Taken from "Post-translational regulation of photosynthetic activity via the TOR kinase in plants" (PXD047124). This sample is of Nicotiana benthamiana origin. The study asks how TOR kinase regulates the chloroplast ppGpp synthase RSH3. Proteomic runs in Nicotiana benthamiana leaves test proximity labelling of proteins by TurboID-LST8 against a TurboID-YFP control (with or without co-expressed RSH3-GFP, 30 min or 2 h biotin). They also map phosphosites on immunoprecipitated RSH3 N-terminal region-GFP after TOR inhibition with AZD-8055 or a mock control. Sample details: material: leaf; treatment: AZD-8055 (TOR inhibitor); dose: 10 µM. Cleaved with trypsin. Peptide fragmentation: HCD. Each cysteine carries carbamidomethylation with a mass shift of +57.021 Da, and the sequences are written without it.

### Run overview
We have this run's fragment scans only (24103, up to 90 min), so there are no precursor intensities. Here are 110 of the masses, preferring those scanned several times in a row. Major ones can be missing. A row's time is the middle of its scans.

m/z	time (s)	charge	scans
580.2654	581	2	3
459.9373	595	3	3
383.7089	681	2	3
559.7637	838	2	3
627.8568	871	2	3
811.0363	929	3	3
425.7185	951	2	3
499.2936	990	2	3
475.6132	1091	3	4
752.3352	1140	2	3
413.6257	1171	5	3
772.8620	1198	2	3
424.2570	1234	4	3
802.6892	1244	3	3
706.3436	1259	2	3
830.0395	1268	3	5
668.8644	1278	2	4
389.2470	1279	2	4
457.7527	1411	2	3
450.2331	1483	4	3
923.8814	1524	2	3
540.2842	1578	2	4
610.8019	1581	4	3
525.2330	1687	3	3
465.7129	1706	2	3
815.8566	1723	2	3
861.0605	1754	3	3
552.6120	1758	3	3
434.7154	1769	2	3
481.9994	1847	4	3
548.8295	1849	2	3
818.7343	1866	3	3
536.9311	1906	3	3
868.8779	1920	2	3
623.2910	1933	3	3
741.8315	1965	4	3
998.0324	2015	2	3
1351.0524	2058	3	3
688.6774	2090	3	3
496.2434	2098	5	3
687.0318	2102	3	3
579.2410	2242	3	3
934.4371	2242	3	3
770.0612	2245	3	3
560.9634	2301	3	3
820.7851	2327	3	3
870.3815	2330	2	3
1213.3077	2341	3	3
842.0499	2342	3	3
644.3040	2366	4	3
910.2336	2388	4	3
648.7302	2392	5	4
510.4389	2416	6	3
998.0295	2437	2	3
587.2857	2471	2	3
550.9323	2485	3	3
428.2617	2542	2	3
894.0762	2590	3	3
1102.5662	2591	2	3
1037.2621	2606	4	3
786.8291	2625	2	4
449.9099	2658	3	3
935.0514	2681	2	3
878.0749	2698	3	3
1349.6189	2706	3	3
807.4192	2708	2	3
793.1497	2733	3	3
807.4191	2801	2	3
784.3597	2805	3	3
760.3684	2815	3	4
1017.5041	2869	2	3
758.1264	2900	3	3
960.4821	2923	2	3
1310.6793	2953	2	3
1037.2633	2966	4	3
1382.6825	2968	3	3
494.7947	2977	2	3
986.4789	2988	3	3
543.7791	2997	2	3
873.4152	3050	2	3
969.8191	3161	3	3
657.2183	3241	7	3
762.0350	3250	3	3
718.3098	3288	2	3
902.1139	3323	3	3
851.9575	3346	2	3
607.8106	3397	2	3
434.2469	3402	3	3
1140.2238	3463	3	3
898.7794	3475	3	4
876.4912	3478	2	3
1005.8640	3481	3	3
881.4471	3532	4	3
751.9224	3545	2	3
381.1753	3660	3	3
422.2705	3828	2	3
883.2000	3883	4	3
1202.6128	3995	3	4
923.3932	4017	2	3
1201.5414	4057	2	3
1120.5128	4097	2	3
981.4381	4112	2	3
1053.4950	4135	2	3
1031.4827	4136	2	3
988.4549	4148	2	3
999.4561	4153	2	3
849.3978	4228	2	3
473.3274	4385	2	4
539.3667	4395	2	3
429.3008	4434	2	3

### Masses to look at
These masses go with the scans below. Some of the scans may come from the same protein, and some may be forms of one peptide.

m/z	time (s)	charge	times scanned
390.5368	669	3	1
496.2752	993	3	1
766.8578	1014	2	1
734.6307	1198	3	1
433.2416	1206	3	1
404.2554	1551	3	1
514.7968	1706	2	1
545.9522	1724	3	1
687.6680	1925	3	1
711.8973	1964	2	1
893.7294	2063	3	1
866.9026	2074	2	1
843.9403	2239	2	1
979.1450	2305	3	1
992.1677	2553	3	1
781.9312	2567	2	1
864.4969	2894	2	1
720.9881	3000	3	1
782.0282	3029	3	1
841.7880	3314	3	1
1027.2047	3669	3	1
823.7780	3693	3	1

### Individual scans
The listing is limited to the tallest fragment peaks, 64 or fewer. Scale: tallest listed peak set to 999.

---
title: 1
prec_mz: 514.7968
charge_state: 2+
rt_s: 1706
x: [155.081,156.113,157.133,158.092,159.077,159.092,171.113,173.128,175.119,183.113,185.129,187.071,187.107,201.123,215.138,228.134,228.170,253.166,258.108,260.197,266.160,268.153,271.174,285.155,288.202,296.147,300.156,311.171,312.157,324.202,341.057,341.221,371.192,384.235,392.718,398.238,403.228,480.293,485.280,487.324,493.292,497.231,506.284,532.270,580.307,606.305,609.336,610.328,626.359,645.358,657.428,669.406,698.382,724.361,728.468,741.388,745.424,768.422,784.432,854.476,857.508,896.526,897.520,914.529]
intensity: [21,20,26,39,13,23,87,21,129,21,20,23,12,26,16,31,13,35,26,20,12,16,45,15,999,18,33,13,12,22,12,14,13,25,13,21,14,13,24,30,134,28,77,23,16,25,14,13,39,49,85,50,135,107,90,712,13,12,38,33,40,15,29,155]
What each peak is: nothing assigned
Candidate peptides: no peptide assigned

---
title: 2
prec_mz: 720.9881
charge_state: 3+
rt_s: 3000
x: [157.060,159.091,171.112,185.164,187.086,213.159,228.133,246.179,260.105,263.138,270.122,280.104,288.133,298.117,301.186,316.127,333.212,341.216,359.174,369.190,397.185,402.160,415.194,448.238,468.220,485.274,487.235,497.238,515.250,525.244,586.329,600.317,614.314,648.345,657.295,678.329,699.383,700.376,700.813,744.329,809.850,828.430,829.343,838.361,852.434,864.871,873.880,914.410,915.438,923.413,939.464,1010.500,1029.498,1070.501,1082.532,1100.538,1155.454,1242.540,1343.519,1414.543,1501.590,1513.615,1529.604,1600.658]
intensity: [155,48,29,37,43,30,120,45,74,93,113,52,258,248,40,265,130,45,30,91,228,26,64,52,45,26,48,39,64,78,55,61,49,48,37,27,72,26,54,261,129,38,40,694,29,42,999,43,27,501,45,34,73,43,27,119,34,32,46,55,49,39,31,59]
What each peak is: nothing assigned
Candidate peptides: unknown

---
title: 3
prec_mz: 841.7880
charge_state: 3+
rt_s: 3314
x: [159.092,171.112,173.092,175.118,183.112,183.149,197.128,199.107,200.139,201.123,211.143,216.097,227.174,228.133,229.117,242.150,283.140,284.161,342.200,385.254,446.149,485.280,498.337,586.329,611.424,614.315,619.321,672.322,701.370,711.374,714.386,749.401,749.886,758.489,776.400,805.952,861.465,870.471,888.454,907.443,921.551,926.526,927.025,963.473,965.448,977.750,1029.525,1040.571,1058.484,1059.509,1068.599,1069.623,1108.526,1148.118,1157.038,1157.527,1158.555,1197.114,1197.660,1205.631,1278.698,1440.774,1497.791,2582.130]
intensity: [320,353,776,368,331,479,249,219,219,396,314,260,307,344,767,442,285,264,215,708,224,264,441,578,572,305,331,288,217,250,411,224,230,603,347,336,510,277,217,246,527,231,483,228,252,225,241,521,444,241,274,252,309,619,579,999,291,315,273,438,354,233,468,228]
What each peak is: {"y_1": 175.118, "y_3": 385.254, "y_4": 498.337, "y_5": 611.424, "y_6": 758.489, "y_7": 921.551, "y_9": 1197.660, "y_11": 1440.774, "y_12": 1497.791, "y_12++": 749.401, "y_13++": 805.952, "y_17++": 1040.571, "y_19++": 1148.118, "y_20++": 1205.631, "b_2": 229.117, "b_6": 672.322, "y_14-NH3++": 861.465, "y_20-NH3++": 1197.114, "a_2": 201.123, "internal DLL": 342.200, "internal DSQD": 446.149}
Candidate peptides:
1. LDSQDLLQIGDKEFYFLLPIR, probability 99%
From: Uncharacterized protein LOC104221117 (LOC104221117, A0A1U7VR81, Nicotiana sylvestris)

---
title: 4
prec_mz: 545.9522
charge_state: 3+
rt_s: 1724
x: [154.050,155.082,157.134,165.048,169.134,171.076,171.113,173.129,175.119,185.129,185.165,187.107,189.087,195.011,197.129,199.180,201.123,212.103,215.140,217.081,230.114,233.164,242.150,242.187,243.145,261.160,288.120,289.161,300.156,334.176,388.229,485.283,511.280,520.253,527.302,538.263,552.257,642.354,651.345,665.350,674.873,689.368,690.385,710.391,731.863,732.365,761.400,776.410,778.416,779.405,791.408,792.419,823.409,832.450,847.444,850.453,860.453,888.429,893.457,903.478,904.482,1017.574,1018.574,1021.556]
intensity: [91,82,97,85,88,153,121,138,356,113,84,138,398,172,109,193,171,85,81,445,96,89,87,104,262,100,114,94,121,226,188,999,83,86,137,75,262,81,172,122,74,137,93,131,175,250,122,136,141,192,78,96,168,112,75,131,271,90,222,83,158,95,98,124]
What each peak is: {"y_6": 552.257, "y_7": 665.350, "y_9": 893.457, "y_10": 1021.556, "y_10++": 511.280, "y_13++": 674.873, "y_14++": 710.391, "b_2": 217.081, "b_3": 288.120, "y_8-NH3": 761.400, "a_2": 189.087, "internal ALD": 300.156}
Candidate peptides:
1. SEALDVKDLLGSSSSK, probability 90%
From: Aminopeptidase (LOC107820013, A0A1S4CL94, Nicotiana tabacum)

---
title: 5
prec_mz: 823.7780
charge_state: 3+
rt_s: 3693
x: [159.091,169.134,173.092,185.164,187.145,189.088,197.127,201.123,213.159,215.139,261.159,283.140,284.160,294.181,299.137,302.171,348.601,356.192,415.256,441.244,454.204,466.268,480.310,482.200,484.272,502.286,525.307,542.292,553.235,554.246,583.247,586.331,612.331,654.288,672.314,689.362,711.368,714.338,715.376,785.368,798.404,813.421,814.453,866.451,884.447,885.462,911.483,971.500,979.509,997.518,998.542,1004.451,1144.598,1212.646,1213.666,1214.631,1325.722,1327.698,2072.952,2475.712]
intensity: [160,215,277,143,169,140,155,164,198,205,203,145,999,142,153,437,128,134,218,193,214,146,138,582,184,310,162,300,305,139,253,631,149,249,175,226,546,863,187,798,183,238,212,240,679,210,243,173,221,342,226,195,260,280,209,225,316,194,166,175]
What each peak is: {"y_4": 441.244, "y_5": 542.292, "y_7": 714.338, "y_8": 785.368, "y_9": 884.447, "y_10": 997.518, "y_11": 1144.598, "b_2": 189.088, "b_3": 302.171, "b_4": 415.256, "b_5": 502.286, "b_12": 1212.646, "b_13": 1325.722, "y_2-H2O": 215.139, "y_10-H2O": 979.509, "b_3-H2O": 284.160, "b_5-H2O": 484.272, "internal PV-CO": 169.134, "internal AT": 173.092, "internal LV-CO": 185.164, "internal PV": 197.127, "internal LS": 201.123, "internal LV": 213.159, "internal LF": 261.159}
Candidate peptides:
1. STILSPVSQLADLFLVAGDTHATL, probability 99%
From: Phosphoinositide phosphatase SAC9 isoform X1 (LOC107809253, A0AC58TMR0, Nicotiana tabacum)

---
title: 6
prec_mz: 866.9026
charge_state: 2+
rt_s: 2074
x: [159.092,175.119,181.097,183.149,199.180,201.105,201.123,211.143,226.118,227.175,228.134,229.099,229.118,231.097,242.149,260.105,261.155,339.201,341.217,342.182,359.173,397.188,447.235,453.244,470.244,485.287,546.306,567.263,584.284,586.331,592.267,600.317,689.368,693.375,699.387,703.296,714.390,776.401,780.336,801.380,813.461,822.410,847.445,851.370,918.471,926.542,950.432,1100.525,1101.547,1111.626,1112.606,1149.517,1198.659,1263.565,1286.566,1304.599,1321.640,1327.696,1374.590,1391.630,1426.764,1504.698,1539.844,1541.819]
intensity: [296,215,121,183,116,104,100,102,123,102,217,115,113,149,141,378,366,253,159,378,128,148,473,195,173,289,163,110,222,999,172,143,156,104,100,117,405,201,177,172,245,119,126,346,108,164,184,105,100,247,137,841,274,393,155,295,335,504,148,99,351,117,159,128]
What each peak is: {"y_2": 261.155, "y_3": 447.235, "y_4": 546.306, "y_5": 693.375, "y_6": 822.410, "y_9": 1149.517, "y_10": 1263.565, "y_11": 1391.630, "y_12": 1504.698, "y_13++": 801.380, "b_2": 229.099, "b_3": 342.182, "b_4": 470.244, "b_5": 584.284, "b_11": 1286.566, "y_11-NH3": 1374.590, "b_5-NH3": 567.263, "a_2": 201.105, "internal PLQ": 339.201, "internal PLQN": 453.244, "Imm-W": 159.092}
Candidate peptides:
1. MPLQNPDDEFVWNK, probability 99%
From: Phosphoinositide phosphatase SAC9 isoform X1 (LOC107809253, A0AC58TMR0, Nicotiana tabacum)

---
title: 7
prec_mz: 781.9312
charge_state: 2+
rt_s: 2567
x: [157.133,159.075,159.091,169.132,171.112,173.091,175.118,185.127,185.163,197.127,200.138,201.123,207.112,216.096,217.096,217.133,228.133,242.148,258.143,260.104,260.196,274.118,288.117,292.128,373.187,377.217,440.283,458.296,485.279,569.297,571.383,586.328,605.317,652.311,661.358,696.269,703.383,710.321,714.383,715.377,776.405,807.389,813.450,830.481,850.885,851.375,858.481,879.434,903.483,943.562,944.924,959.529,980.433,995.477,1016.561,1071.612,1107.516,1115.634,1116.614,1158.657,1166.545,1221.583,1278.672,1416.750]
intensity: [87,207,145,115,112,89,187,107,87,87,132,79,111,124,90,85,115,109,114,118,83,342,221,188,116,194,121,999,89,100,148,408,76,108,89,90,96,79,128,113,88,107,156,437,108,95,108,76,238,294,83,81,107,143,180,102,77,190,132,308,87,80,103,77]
What each peak is: {"y_2": 260.196, "y_4": 458.296, "y_5": 571.383, "y_7": 830.481, "y_8": 943.562, "y_9": 1071.612, "y_10": 1158.657, "b_3": 292.128, "b_13": 1416.750, "y_4-H2O": 440.283, "y_7-NH3": 813.450, "b_2-H2O": 217.096, "b_3-H2O": 274.118, "b_7-H2O": 715.377, "a_2": 207.112, "internal SGL": 258.143, "internal QIM": 373.187}
Candidate peptides:
1. FSGLSQIMQIPTLK, probability 99%
From: 50S ribosomal protein L31 (LOC104233516, A0A1U7XFI9, Nicotiana sylvestris)

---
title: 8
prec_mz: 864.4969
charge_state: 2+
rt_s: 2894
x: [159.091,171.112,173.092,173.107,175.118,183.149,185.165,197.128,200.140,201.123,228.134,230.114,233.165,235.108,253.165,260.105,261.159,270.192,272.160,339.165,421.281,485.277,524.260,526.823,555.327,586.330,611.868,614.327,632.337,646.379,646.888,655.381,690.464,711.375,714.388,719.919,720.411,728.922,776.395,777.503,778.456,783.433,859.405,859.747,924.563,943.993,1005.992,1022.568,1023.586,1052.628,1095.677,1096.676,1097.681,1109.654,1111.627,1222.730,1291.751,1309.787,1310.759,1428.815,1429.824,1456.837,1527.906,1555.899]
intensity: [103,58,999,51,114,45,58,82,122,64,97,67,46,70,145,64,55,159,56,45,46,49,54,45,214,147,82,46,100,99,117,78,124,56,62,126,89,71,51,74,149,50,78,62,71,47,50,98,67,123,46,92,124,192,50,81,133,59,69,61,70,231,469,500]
What each peak is: {"y_2": 173.092, "y_3": 272.160, "b_2": 270.192, "b_6": 690.464, "b_7": 777.503, "b_8": 924.563, "b_9": 1052.628, "b_9++": 526.823, "b_10": 1109.654, "b_10++": 555.327, "b_11": 1222.730, "b_11++": 611.868, "b_12": 1309.787, "b_12++": 655.381, "b_13": 1456.837, "b_13++": 728.922, "b_14": 1555.899, "b_14++": 778.456, "b_2-NH3": 253.165, "b_12-H2O": 1291.751, "b_12-H2O++": 646.379, "b_13-H2O++": 719.919, "b_13-NH3++": 720.411, "a_14": 1527.906, "internal GI": 171.112, "internal VP": 197.128, "internal IS": 201.123, "internal SF": 235.108, "internal PPLI": 421.281}
Candidate peptides:
1. IRPPLISFQGISFVPG, probability 99%
From: Tripeptidyl-peptidase 2 (LOC104243251, A0A1U7Y430, Nicotiana sylvestris)

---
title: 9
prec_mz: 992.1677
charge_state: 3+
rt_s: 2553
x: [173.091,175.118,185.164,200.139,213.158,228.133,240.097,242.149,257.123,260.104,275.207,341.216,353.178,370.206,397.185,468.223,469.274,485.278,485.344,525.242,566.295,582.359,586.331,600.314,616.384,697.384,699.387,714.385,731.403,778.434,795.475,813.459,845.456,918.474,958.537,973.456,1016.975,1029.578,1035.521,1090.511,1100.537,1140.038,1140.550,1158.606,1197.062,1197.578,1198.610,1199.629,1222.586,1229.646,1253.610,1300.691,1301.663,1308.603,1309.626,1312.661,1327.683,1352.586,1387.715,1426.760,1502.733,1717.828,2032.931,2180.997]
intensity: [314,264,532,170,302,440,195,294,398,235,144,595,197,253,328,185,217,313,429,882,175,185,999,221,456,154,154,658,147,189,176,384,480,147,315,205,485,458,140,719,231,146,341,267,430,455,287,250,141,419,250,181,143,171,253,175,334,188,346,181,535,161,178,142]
What each peak is: {"y_2": 275.207, "y_4": 485.344, "y_5": 616.384, "y_6": 731.403, "y_7": 845.456, "y_8": 958.537, "y_10": 1158.606, "y_11": 1229.646, "y_12": 1300.691, "y_13": 1387.715, "y_14": 1502.733, "y_18++": 973.456, "y_19": 2032.931, "y_19++": 1016.975, "y_20++": 1090.511, "y_21++": 1140.038, "y_22++": 1197.062, "y_23++": 1253.610, "b_2": 213.158, "b_3": 341.216, "b_4": 469.274, "b_5": 582.359, "b_7": 795.475, "b_9": 1029.578, "y_6-NH3": 714.385, "b_7-NH3": 778.434, "a_2": 185.164, "internal LN-CO": 200.139, "internal LN": 228.133, "internal LQ": 242.149, "internal QQ": 257.123, "internal LQQ": 370.206, "y_21++ 13C": 1140.550}
Candidate peptides:
1. VLQQLNVFSNDDVDSAAEALNDMPIKK, probability 99%
From: Vesicle-fusing ATPase (LOC104212421, A0A1U7VCD0, Nicotiana sylvestris)

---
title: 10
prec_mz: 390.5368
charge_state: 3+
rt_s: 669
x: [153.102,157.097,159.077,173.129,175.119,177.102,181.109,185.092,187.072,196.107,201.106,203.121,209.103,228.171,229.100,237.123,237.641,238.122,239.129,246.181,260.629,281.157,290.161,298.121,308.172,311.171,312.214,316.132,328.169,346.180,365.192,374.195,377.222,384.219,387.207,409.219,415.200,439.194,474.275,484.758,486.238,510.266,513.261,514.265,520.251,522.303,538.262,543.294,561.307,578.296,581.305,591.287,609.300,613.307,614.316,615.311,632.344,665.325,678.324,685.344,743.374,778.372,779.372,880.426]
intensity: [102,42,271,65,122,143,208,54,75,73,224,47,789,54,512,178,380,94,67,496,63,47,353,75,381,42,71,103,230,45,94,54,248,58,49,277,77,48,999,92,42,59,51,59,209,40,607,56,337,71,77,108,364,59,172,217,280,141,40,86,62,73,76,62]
What each peak is: {"y_1": 175.119, "y_4": 538.262, "y_5": 609.300, "b_4": 474.275, "b_4++": 237.641, "b_5": 561.307, "b_5++": 281.157, "b_6": 632.344, "y_4-H2O": 520.251, "y_4-H2O++": 260.629, "y_5-H2O": 591.287, "y_6-H2O": 678.324, "y_7-NH3": 778.372, "b_5-H2O": 543.294, "internal M[Oxidation]VV": 346.180}
Candidate peptides:
1. KM[Oxidation]VVSASEFR, probability 75%
From: F-box/kelch-repeat protein SKIP30 isoform X1 (LOC104222676, A0A1U7W4V2, Nicotiana sylvestris), if the peptide is right

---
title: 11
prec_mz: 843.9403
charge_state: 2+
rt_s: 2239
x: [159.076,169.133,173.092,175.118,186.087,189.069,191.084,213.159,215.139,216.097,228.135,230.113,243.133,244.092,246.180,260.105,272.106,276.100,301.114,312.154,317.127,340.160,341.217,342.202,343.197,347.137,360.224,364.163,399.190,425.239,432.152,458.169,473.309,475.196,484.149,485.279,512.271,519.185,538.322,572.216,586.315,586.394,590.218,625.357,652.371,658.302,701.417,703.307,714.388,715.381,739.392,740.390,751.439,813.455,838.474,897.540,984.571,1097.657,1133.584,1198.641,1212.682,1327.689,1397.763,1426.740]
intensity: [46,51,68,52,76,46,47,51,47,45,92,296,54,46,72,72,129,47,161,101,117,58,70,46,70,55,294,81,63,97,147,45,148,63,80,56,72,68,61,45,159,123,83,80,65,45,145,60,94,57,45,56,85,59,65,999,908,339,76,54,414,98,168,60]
What each peak is: {"y_2": 246.180, "y_3": 360.224, "y_4": 473.309, "y_5": 586.394, "y_6": 701.417, "y_8": 897.540, "y_9": 984.571, "y_10": 1097.657, "y_11": 1212.682, "y_13": 1397.763, "b_2": 159.076, "b_4": 347.137, "b_5": 475.196, "b_6": 590.218, "b_7": 703.307, "y_3-NH3": 343.197, "b_3-H2O": 272.106, "b_5-NH3": 458.169, "b_6-H2O": 572.216, "internal GQ": 186.087, "internal MG": 189.069, "internal QD-CO": 216.097, "internal IN": 228.135, "internal QD": 244.092, "internal SMG": 276.100, "internal GQD": 301.114, "internal PVD": 312.154, "internal MGQ": 317.127, "internal LIN": 341.217, "internal DLI": 342.202, "internal SPVD": 399.190, "internal PVDL": 425.239, "internal MGQD": 432.152, "internal PVDLI": 538.322}
Candidate peptides:
1. ASMGQDLSPVDLINVK, probability 99%
From: Nucleolar protein 56-like (LOC107763939, A0AC58TBR4, Nicotiana tabacum)

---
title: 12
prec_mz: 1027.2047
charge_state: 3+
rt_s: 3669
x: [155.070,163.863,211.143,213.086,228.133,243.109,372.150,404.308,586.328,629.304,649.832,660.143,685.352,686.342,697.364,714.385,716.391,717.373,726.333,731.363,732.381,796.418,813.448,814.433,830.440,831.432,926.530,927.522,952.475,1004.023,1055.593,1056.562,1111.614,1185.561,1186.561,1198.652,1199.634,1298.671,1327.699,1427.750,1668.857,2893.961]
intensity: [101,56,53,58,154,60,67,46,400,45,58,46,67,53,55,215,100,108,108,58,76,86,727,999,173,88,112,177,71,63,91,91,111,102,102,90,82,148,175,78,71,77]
What each peak is: {"y_7": 717.373, "y_8": 814.433, "y_9": 927.522, "y_10": 1056.562, "y_12++": 649.832, "b_2": 228.133, "b_8": 830.440, "b_11": 1185.561, "b_12": 1298.671, "b_16": 1668.857, "y_8-H2O": 796.418, "y_13-H2O++": 697.364, "y_19-NH3++": 1004.023, "internal LP": 211.143, "internal NQ": 243.109, "internal NQE": 372.150, "b_11 13C": 1186.561}
Candidate peptides:
1. VQGAVFDLPEEIAADLLNQELPPGN[Deamidated]TISK, probability 70%
2. VQGAVFDLPEEIAADLLNQELPPGNTISK as its M+1 isotope, probability 20%
Deamidation and a 13C precursor both add about 1 Da.
From: RNA helicase (LOC104237112, A0A1U7XSN0, Nicotiana sylvestris)

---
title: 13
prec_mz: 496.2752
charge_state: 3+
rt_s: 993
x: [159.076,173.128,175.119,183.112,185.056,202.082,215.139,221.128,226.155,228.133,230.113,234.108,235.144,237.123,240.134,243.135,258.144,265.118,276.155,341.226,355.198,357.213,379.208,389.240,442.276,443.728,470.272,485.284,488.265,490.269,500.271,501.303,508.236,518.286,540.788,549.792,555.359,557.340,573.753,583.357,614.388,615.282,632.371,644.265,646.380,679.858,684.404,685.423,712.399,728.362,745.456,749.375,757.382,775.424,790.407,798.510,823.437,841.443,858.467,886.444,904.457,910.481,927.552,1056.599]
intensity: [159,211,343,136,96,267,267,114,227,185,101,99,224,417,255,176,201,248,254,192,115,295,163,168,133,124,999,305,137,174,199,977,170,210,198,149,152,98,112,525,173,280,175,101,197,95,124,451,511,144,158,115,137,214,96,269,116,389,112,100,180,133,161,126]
What each peak is: {"y_2": 276.155, "y_3": 389.240, "y_4": 518.286, "y_5": 646.380, "y_6": 775.424, "y_7": 904.457, "b_3": 341.226, "b_4": 470.272, "b_5": 583.357, "b_6": 712.399, "b_7": 841.443, "b_9++": 549.792, "y_2-H2O": 258.144, "y_4-H2O": 500.271, "y_6-H2O++": 379.208, "y_7-H2O": 886.444, "y_7-H2O++": 443.728, "b_7-H2O": 823.437, "b_9-H2O++": 540.788, "a_4": 442.276, "a_5": 555.359, "a_6": 684.404, "parent-H2O+++": 490.269}
Candidate peptides:
1. RLAELEEKELEK, probability 99%
From: Coiled-coil domain-containing protein 124-like (LOC104211553, A0A1U7VAR4, Nicotiana sylvestris)

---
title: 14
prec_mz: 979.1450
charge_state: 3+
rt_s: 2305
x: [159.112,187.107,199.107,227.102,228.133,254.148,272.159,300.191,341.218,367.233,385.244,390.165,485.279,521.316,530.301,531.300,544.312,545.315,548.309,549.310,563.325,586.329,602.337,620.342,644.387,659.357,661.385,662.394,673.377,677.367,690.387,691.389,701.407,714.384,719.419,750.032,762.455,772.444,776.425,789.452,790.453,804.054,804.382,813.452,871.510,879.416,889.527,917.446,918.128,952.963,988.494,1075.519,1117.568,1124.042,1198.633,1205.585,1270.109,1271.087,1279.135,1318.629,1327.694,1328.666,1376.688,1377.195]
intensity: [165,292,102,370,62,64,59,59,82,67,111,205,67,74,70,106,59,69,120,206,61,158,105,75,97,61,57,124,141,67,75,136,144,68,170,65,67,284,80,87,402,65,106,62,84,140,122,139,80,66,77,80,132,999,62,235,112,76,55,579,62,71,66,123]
What each peak is: nothing assigned
Candidate peptides: no reliable match

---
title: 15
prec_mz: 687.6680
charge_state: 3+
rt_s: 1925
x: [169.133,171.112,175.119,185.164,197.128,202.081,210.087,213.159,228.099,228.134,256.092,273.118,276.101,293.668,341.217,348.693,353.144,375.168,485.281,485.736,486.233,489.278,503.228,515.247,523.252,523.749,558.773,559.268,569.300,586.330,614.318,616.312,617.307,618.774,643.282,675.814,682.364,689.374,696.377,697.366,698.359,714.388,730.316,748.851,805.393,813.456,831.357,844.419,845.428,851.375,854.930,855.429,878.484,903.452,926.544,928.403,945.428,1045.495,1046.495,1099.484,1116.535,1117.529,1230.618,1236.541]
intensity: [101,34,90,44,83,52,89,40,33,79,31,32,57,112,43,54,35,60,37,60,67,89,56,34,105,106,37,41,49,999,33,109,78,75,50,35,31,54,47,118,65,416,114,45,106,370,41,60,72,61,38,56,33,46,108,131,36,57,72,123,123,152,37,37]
What each peak is: nothing assigned
Candidate peptides: no reliable match

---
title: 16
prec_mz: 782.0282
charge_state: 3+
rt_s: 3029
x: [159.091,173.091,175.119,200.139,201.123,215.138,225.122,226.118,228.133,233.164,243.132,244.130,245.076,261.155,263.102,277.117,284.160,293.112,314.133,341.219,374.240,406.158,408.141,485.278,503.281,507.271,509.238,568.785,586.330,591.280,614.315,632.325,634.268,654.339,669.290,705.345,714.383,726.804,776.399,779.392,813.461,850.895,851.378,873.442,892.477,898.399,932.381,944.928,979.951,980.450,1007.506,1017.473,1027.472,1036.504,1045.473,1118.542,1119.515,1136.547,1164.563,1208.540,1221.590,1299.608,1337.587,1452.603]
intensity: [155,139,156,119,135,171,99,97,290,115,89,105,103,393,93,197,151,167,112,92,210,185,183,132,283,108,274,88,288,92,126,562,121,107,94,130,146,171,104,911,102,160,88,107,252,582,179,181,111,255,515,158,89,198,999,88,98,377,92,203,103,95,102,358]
What each peak is: {"y_2": 261.155, "y_3": 374.240, "y_4": 503.281, "y_5": 632.325, "y_6": 779.392, "y_7": 892.477, "y_8": 1007.506, "y_9": 1136.547, "y_9++": 568.785, "y_10": 1299.608, "b_4": 507.271, "b_5": 654.339, "b_7": 898.399, "b_8": 1045.473, "b_9": 1208.540, "b_10": 1337.587, "b_10++": 669.290, "b_11": 1452.603, "b_11++": 726.804, "y_2-NH3": 244.130, "y_4-H2O": 485.278, "y_5-H2O": 614.315, "y_9-H2O": 1118.542, "y_9-NH3": 1119.515, "b_2-NH3": 225.122, "b_8-H2O": 1027.472, "a_8": 1017.473, "internal LN-CO": 200.139, "internal EL-CO": 215.138, "internal LN": 228.133, "internal EL": 243.132, "internal ED": 245.076, "internal DF": 263.102, "internal FE": 277.117, "internal YE": 293.112, "internal FEE": 406.158, "internal YED": 408.141}
Candidate peptides:
1. IQQHFEDFYEDLFEELNK, probability 99%
From: a variant or close relative of Splicing factor U2af small subunit B-like (LOC104212648, A0A1U7VEM4, Nicotiana sylvestris)

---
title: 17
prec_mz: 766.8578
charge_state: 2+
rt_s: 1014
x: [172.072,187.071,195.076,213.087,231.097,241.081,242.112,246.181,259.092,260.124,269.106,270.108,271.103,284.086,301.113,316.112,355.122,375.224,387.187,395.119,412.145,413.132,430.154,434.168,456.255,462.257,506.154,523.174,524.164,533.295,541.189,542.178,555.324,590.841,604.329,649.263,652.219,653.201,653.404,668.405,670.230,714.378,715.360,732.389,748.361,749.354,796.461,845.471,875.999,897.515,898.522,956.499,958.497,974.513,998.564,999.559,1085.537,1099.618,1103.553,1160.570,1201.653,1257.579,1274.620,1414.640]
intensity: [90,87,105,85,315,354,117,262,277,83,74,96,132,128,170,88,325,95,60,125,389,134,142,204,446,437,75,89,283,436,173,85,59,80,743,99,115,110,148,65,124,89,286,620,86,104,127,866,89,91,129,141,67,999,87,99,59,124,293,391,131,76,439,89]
What each peak is: {"y_2": 246.181, "y_3": 375.224, "y_4": 462.257, "y_5": 533.295, "y_6": 604.329, "y_7": 732.389, "y_8": 845.471, "y_9": 974.513, "y_10": 1103.553, "y_11": 1160.570, "y_12": 1274.620, "b_2": 259.092, "b_4": 430.154, "y_7-H2O": 714.378, "y_7-NH3": 715.360, "y_9-H2O": 956.499, "y_10-H2O": 1085.537, "y_12-NH3": 1257.579, "b_2-H2O": 241.081, "b_3-H2O": 355.122, "b_4-H2O": 412.145, "b_4-NH3": 413.132, "b_5-H2O": 541.189, "b_5-NH3": 542.178, "b_6-H2O": 670.230, "a_2": 231.097, "internal NG": 172.072, "internal GE": 187.071, "internal ENG": 301.113, "internal GEE": 316.112, "internal ASEV": 387.187}
Candidate peptides:
1. EENGEELQAASEVK, probability 99%
From: Nucleolar protein 56-like (LOC107763939, A0AC58TBR4, Nicotiana tabacum)

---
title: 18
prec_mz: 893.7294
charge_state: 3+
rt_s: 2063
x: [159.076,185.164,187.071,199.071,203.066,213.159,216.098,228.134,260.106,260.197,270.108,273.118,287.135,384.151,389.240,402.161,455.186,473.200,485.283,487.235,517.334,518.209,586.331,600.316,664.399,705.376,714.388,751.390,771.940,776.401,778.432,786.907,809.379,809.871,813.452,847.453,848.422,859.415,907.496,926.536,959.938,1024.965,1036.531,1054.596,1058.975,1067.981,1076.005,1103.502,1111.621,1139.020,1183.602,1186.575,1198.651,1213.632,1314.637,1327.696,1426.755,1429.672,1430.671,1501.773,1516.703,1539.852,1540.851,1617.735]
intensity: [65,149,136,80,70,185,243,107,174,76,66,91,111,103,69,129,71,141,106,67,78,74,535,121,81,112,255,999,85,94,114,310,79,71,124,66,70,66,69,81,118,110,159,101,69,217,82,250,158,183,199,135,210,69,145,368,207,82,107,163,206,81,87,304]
What each peak is: {"y_2": 260.197, "y_3": 389.240, "y_4": 517.334, "y_5": 664.399, "y_7": 907.496, "y_8": 1036.531, "y_9": 1183.602, "y_10": 1314.637, "y_11": 1429.672, "y_12": 1516.703, "y_13": 1617.735, "y_13++": 809.379, "y_16++": 959.938, "y_18++": 1067.981, "y_19++": 1103.502, "y_20++": 1139.020, "b_2": 187.071, "b_4": 402.161, "b_5": 473.200, "y_18-H2O++": 1058.975, "b_4-H2O": 384.151, "b_5-H2O": 455.186, "a_2": 159.076, "internal SQA": 287.135, "y_11 13C": 1430.671}
Candidate peptides:
1. ADSQAASESDVTSDMFEENFKELK as its M+1 isotope, probability 99%
From: Tripeptidyl-peptidase 2 (LOC104243251, A0A1U7Y430, Nicotiana sylvestris)

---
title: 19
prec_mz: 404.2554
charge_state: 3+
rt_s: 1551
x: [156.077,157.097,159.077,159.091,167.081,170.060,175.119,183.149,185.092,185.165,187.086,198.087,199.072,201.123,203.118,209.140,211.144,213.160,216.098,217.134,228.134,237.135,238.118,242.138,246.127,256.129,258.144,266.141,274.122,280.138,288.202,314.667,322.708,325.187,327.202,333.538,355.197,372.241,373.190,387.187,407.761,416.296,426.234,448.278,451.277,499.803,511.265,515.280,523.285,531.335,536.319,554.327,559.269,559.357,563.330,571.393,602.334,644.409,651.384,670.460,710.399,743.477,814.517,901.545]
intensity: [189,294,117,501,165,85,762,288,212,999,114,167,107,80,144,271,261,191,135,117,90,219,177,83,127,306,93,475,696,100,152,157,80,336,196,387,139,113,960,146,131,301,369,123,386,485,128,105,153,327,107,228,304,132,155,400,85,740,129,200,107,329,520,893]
What each peak is: {"y_1": 175.119, "y_2": 288.202, "y_3": 416.296, "y_5": 644.409, "y_5++": 322.708, "y_6": 743.477, "y_6++": 372.241, "y_7": 814.517, "y_7++": 407.761, "y_8": 901.545, "y_8++": 451.277, "y_9++": 499.803, "y_9+++": 333.538, "b_2": 213.160, "a_2": 185.165, "internal PSA-H2O": 238.118, "internal PSA": 256.129, "internal SAV": 258.144, "internal VPSA": 355.197}
Candidate peptides:
1. LVPSAVLDKIR, probability 99%
From: Tripeptidyl-peptidase 2 (LOC104243251, A0A1U7Y430, Nicotiana sylvestris)

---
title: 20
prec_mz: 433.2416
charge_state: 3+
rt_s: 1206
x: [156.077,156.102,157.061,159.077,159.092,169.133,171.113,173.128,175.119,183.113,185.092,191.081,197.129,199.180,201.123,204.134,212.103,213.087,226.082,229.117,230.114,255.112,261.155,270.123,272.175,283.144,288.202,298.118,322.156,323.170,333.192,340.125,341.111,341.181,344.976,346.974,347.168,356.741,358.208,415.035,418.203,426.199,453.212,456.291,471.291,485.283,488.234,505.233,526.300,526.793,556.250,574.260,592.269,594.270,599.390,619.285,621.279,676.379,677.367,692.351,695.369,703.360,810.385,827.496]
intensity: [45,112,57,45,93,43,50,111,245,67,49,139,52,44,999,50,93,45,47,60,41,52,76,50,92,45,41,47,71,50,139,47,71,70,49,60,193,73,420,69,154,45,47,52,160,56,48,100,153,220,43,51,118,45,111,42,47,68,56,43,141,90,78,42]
What each peak is: {"y_2": 261.155, "y_3": 358.208, "y_4": 471.291, "y_5": 599.390, "y_6++": 356.741, "y_7": 827.496, "b_2": 229.117, "y_3-NH3": 341.181, "y_9-H2O++": 526.300, "y_9-NH3++": 526.793, "b_4-H2O": 453.212, "a_2": 201.123, "internal PN": 212.103}
Candidate peptides:
1. DIQNDIKIPNK, probability 98%
From: Ankyrin repeat-containing protein At3g12360-like (LOC104216060, A0A1U7VPQ0, Nicotiana sylvestris)

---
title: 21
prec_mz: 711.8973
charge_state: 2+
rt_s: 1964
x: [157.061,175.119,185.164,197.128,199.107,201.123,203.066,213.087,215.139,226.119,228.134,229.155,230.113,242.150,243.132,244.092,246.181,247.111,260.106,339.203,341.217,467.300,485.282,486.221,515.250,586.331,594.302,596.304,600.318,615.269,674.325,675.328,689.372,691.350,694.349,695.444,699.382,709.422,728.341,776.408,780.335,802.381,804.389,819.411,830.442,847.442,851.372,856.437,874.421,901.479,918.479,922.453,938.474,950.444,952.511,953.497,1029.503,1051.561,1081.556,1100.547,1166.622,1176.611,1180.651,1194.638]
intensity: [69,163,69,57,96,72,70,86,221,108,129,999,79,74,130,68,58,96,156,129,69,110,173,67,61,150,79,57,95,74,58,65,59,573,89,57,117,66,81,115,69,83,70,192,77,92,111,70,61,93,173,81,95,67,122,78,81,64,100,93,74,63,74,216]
What each peak is: {"y_2": 229.155, "y_6": 695.444, "y_11": 1180.651, "b_2": 243.132, "b_5": 486.221, "b_6": 615.269, "b_7": 728.341, "b_8": 856.437, "b_9": 953.497, "b_10": 1081.556, "b_11": 1194.638, "b_11-H2O": 1176.611, "a_2": 215.139, "internal DGA": 244.092, "internal PQI": 339.203, "internal LKPQ": 467.300}
Candidate peptides:
1. LEDGAELKPQIPL, probability 99%
From: Tripeptidyl-peptidase 2 (LOC104243251, A0A1U7Y430, Nicotiana sylvestris)

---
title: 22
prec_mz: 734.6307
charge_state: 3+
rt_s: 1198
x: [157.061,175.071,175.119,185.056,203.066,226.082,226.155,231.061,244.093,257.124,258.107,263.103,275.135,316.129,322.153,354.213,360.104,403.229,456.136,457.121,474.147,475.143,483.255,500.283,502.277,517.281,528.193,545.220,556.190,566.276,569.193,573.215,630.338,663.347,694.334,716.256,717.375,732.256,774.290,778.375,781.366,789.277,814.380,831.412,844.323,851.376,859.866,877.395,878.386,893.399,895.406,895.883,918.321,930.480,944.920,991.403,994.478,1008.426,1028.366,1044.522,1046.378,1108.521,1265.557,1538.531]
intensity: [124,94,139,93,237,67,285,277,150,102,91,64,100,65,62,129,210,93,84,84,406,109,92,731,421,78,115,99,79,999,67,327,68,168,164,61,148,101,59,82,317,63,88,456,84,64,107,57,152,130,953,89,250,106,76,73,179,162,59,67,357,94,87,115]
What each peak is: {"y_2": 275.135, "y_3": 403.229, "y_4": 500.283, "y_5": 663.347, "y_6": 778.375, "y_7": 893.399, "y_8": 1008.426, "b_2": 203.066, "b_6": 569.193, "b_7": 732.256, "b_8": 789.277, "b_9": 918.321, "b_10": 1046.378, "b_14": 1538.531, "y_2-H2O": 257.124, "y_2-NH3": 258.107, "y_4-NH3": 483.255, "y_8-NH3": 991.403, "b_2-H2O": 185.056, "b_10-H2O": 1028.366, "a_2": 175.071, "internal PKQ": 354.213}
Candidate peptides:
1. SDGGDHYGEQFDDDYPKQQ as its M+1 isotope, probability 99%
From: Splicing factor U2af small subunit B-like (LOC104212648, A0A1U7VEM4, Nicotiana sylvestris)

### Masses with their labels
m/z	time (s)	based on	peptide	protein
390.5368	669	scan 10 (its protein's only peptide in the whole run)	KM[Oxidation]VVSASEFR (uncertain)	F-box/kelch-repeat protein SKIP30 isoform X1 (A0A1U7W4V2), if the peptide is right (rests on one peptide)
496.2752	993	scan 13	RLAELEEKELEK	Coiled-coil domain-containing protein 124-like (A0A1U7VAR4)
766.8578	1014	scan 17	EENGEELQAASEVK	Nucleolar protein 56-like (A0AC58TBR4)
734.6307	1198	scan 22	SDGGDHYGEQFDDDYPKQQ as its M+1 isotope	Splicing factor U2af small subunit B-like (A0A1U7VEM4)
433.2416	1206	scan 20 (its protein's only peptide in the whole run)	DIQNDIKIPNK	Ankyrin repeat-containing protein At3g12360-like (A0A1U7VPQ0) (rests on one peptide)
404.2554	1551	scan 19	LVPSAVLDKIR	Tripeptidyl-peptidase 2 (A0A1U7Y430)
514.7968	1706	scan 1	unknown	-
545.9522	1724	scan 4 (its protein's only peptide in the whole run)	SEALDVKDLLGSSSSK	Aminopeptidase (A0A1S4CL94) (rests on one peptide)
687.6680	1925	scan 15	unknown	-
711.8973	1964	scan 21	LEDGAELKPQIPL	Tripeptidyl-peptidase 2 (A0A1U7Y430)
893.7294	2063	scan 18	ADSQAASESDVTSDMFEENFKELK as its M+1 isotope	Tripeptidyl-peptidase 2 (A0A1U7Y430)
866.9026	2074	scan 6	MPLQNPDDEFVWNK	Phosphoinositide phosphatase SAC9 isoform X1 (A0AC58TMR0)
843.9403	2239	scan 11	ASMGQDLSPVDLINVK	Nucleolar protein 56-like (A0AC58TBR4)
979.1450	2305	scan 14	unknown	-
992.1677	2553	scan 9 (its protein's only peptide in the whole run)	VLQQLNVFSNDDVDSAAEALNDMPIKK	Vesicle-fusing ATPase (A0A1U7VCD0) (rests on one peptide)
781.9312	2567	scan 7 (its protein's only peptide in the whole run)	FSGLSQIMQIPTLK	50S ribosomal protein L31 (A0A1U7XFI9) (rests on one peptide)
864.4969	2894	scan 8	IRPPLISFQGISFVPG	Tripeptidyl-peptidase 2 (A0A1U7Y430)
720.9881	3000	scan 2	unknown	-
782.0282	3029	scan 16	IQQHFEDFYEDLFEELNK	a variant or close relative of Splicing factor U2af small subunit B-like (A0A1U7VEM4)
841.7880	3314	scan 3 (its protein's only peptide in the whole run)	LDSQDLLQIGDKEFYFLLPIR	Uncharacterized protein LOC104221117 (A0A1U7VR81) (rests on one peptide)
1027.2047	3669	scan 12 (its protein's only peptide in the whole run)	VQGAVFDLPEEIAADLLNQELPPGN[Deamidated]TISK (uncertain)	RNA helicase (A0A1U7XSN0) (rests on one peptide)
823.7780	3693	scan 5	STILSPVSQLADLFLVAGDTHATL	Phosphoinositide phosphatase SAC9 isoform X1 (A0AC58TMR0)

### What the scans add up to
- Scans 5 and 6: 2 peptides of Phosphoinositide phosphatase SAC9 isoform X1 (LOC107809253, A0AC58TMR0, Nicotiana tabacum). These scans cover residues 171-184 and 558-581 of its 1639 residues.
- Scans 8, 18, 19 and 21: 4 peptides of Tripeptidyl-peptidase 2 (LOC104243251, A0A1U7Y430, Nicotiana sylvestris). These scans cover residues 730-745, 874-884, 921-933 and 1250-1273 of its 1354 residues.
- Scans 11 and 17: 2 peptides of Nucleolar protein 56-like (LOC107763939, A0AC58TBR4, Nicotiana tabacum). These scans cover residues 253-268 and 521-534 of its 546 residues.
- Scans 16 and 22: 2 peptides of Splicing factor U2af small subunit B-like (LOC104212648, A0A1U7VEM4, Nicotiana sylvestris) or of its close relatives.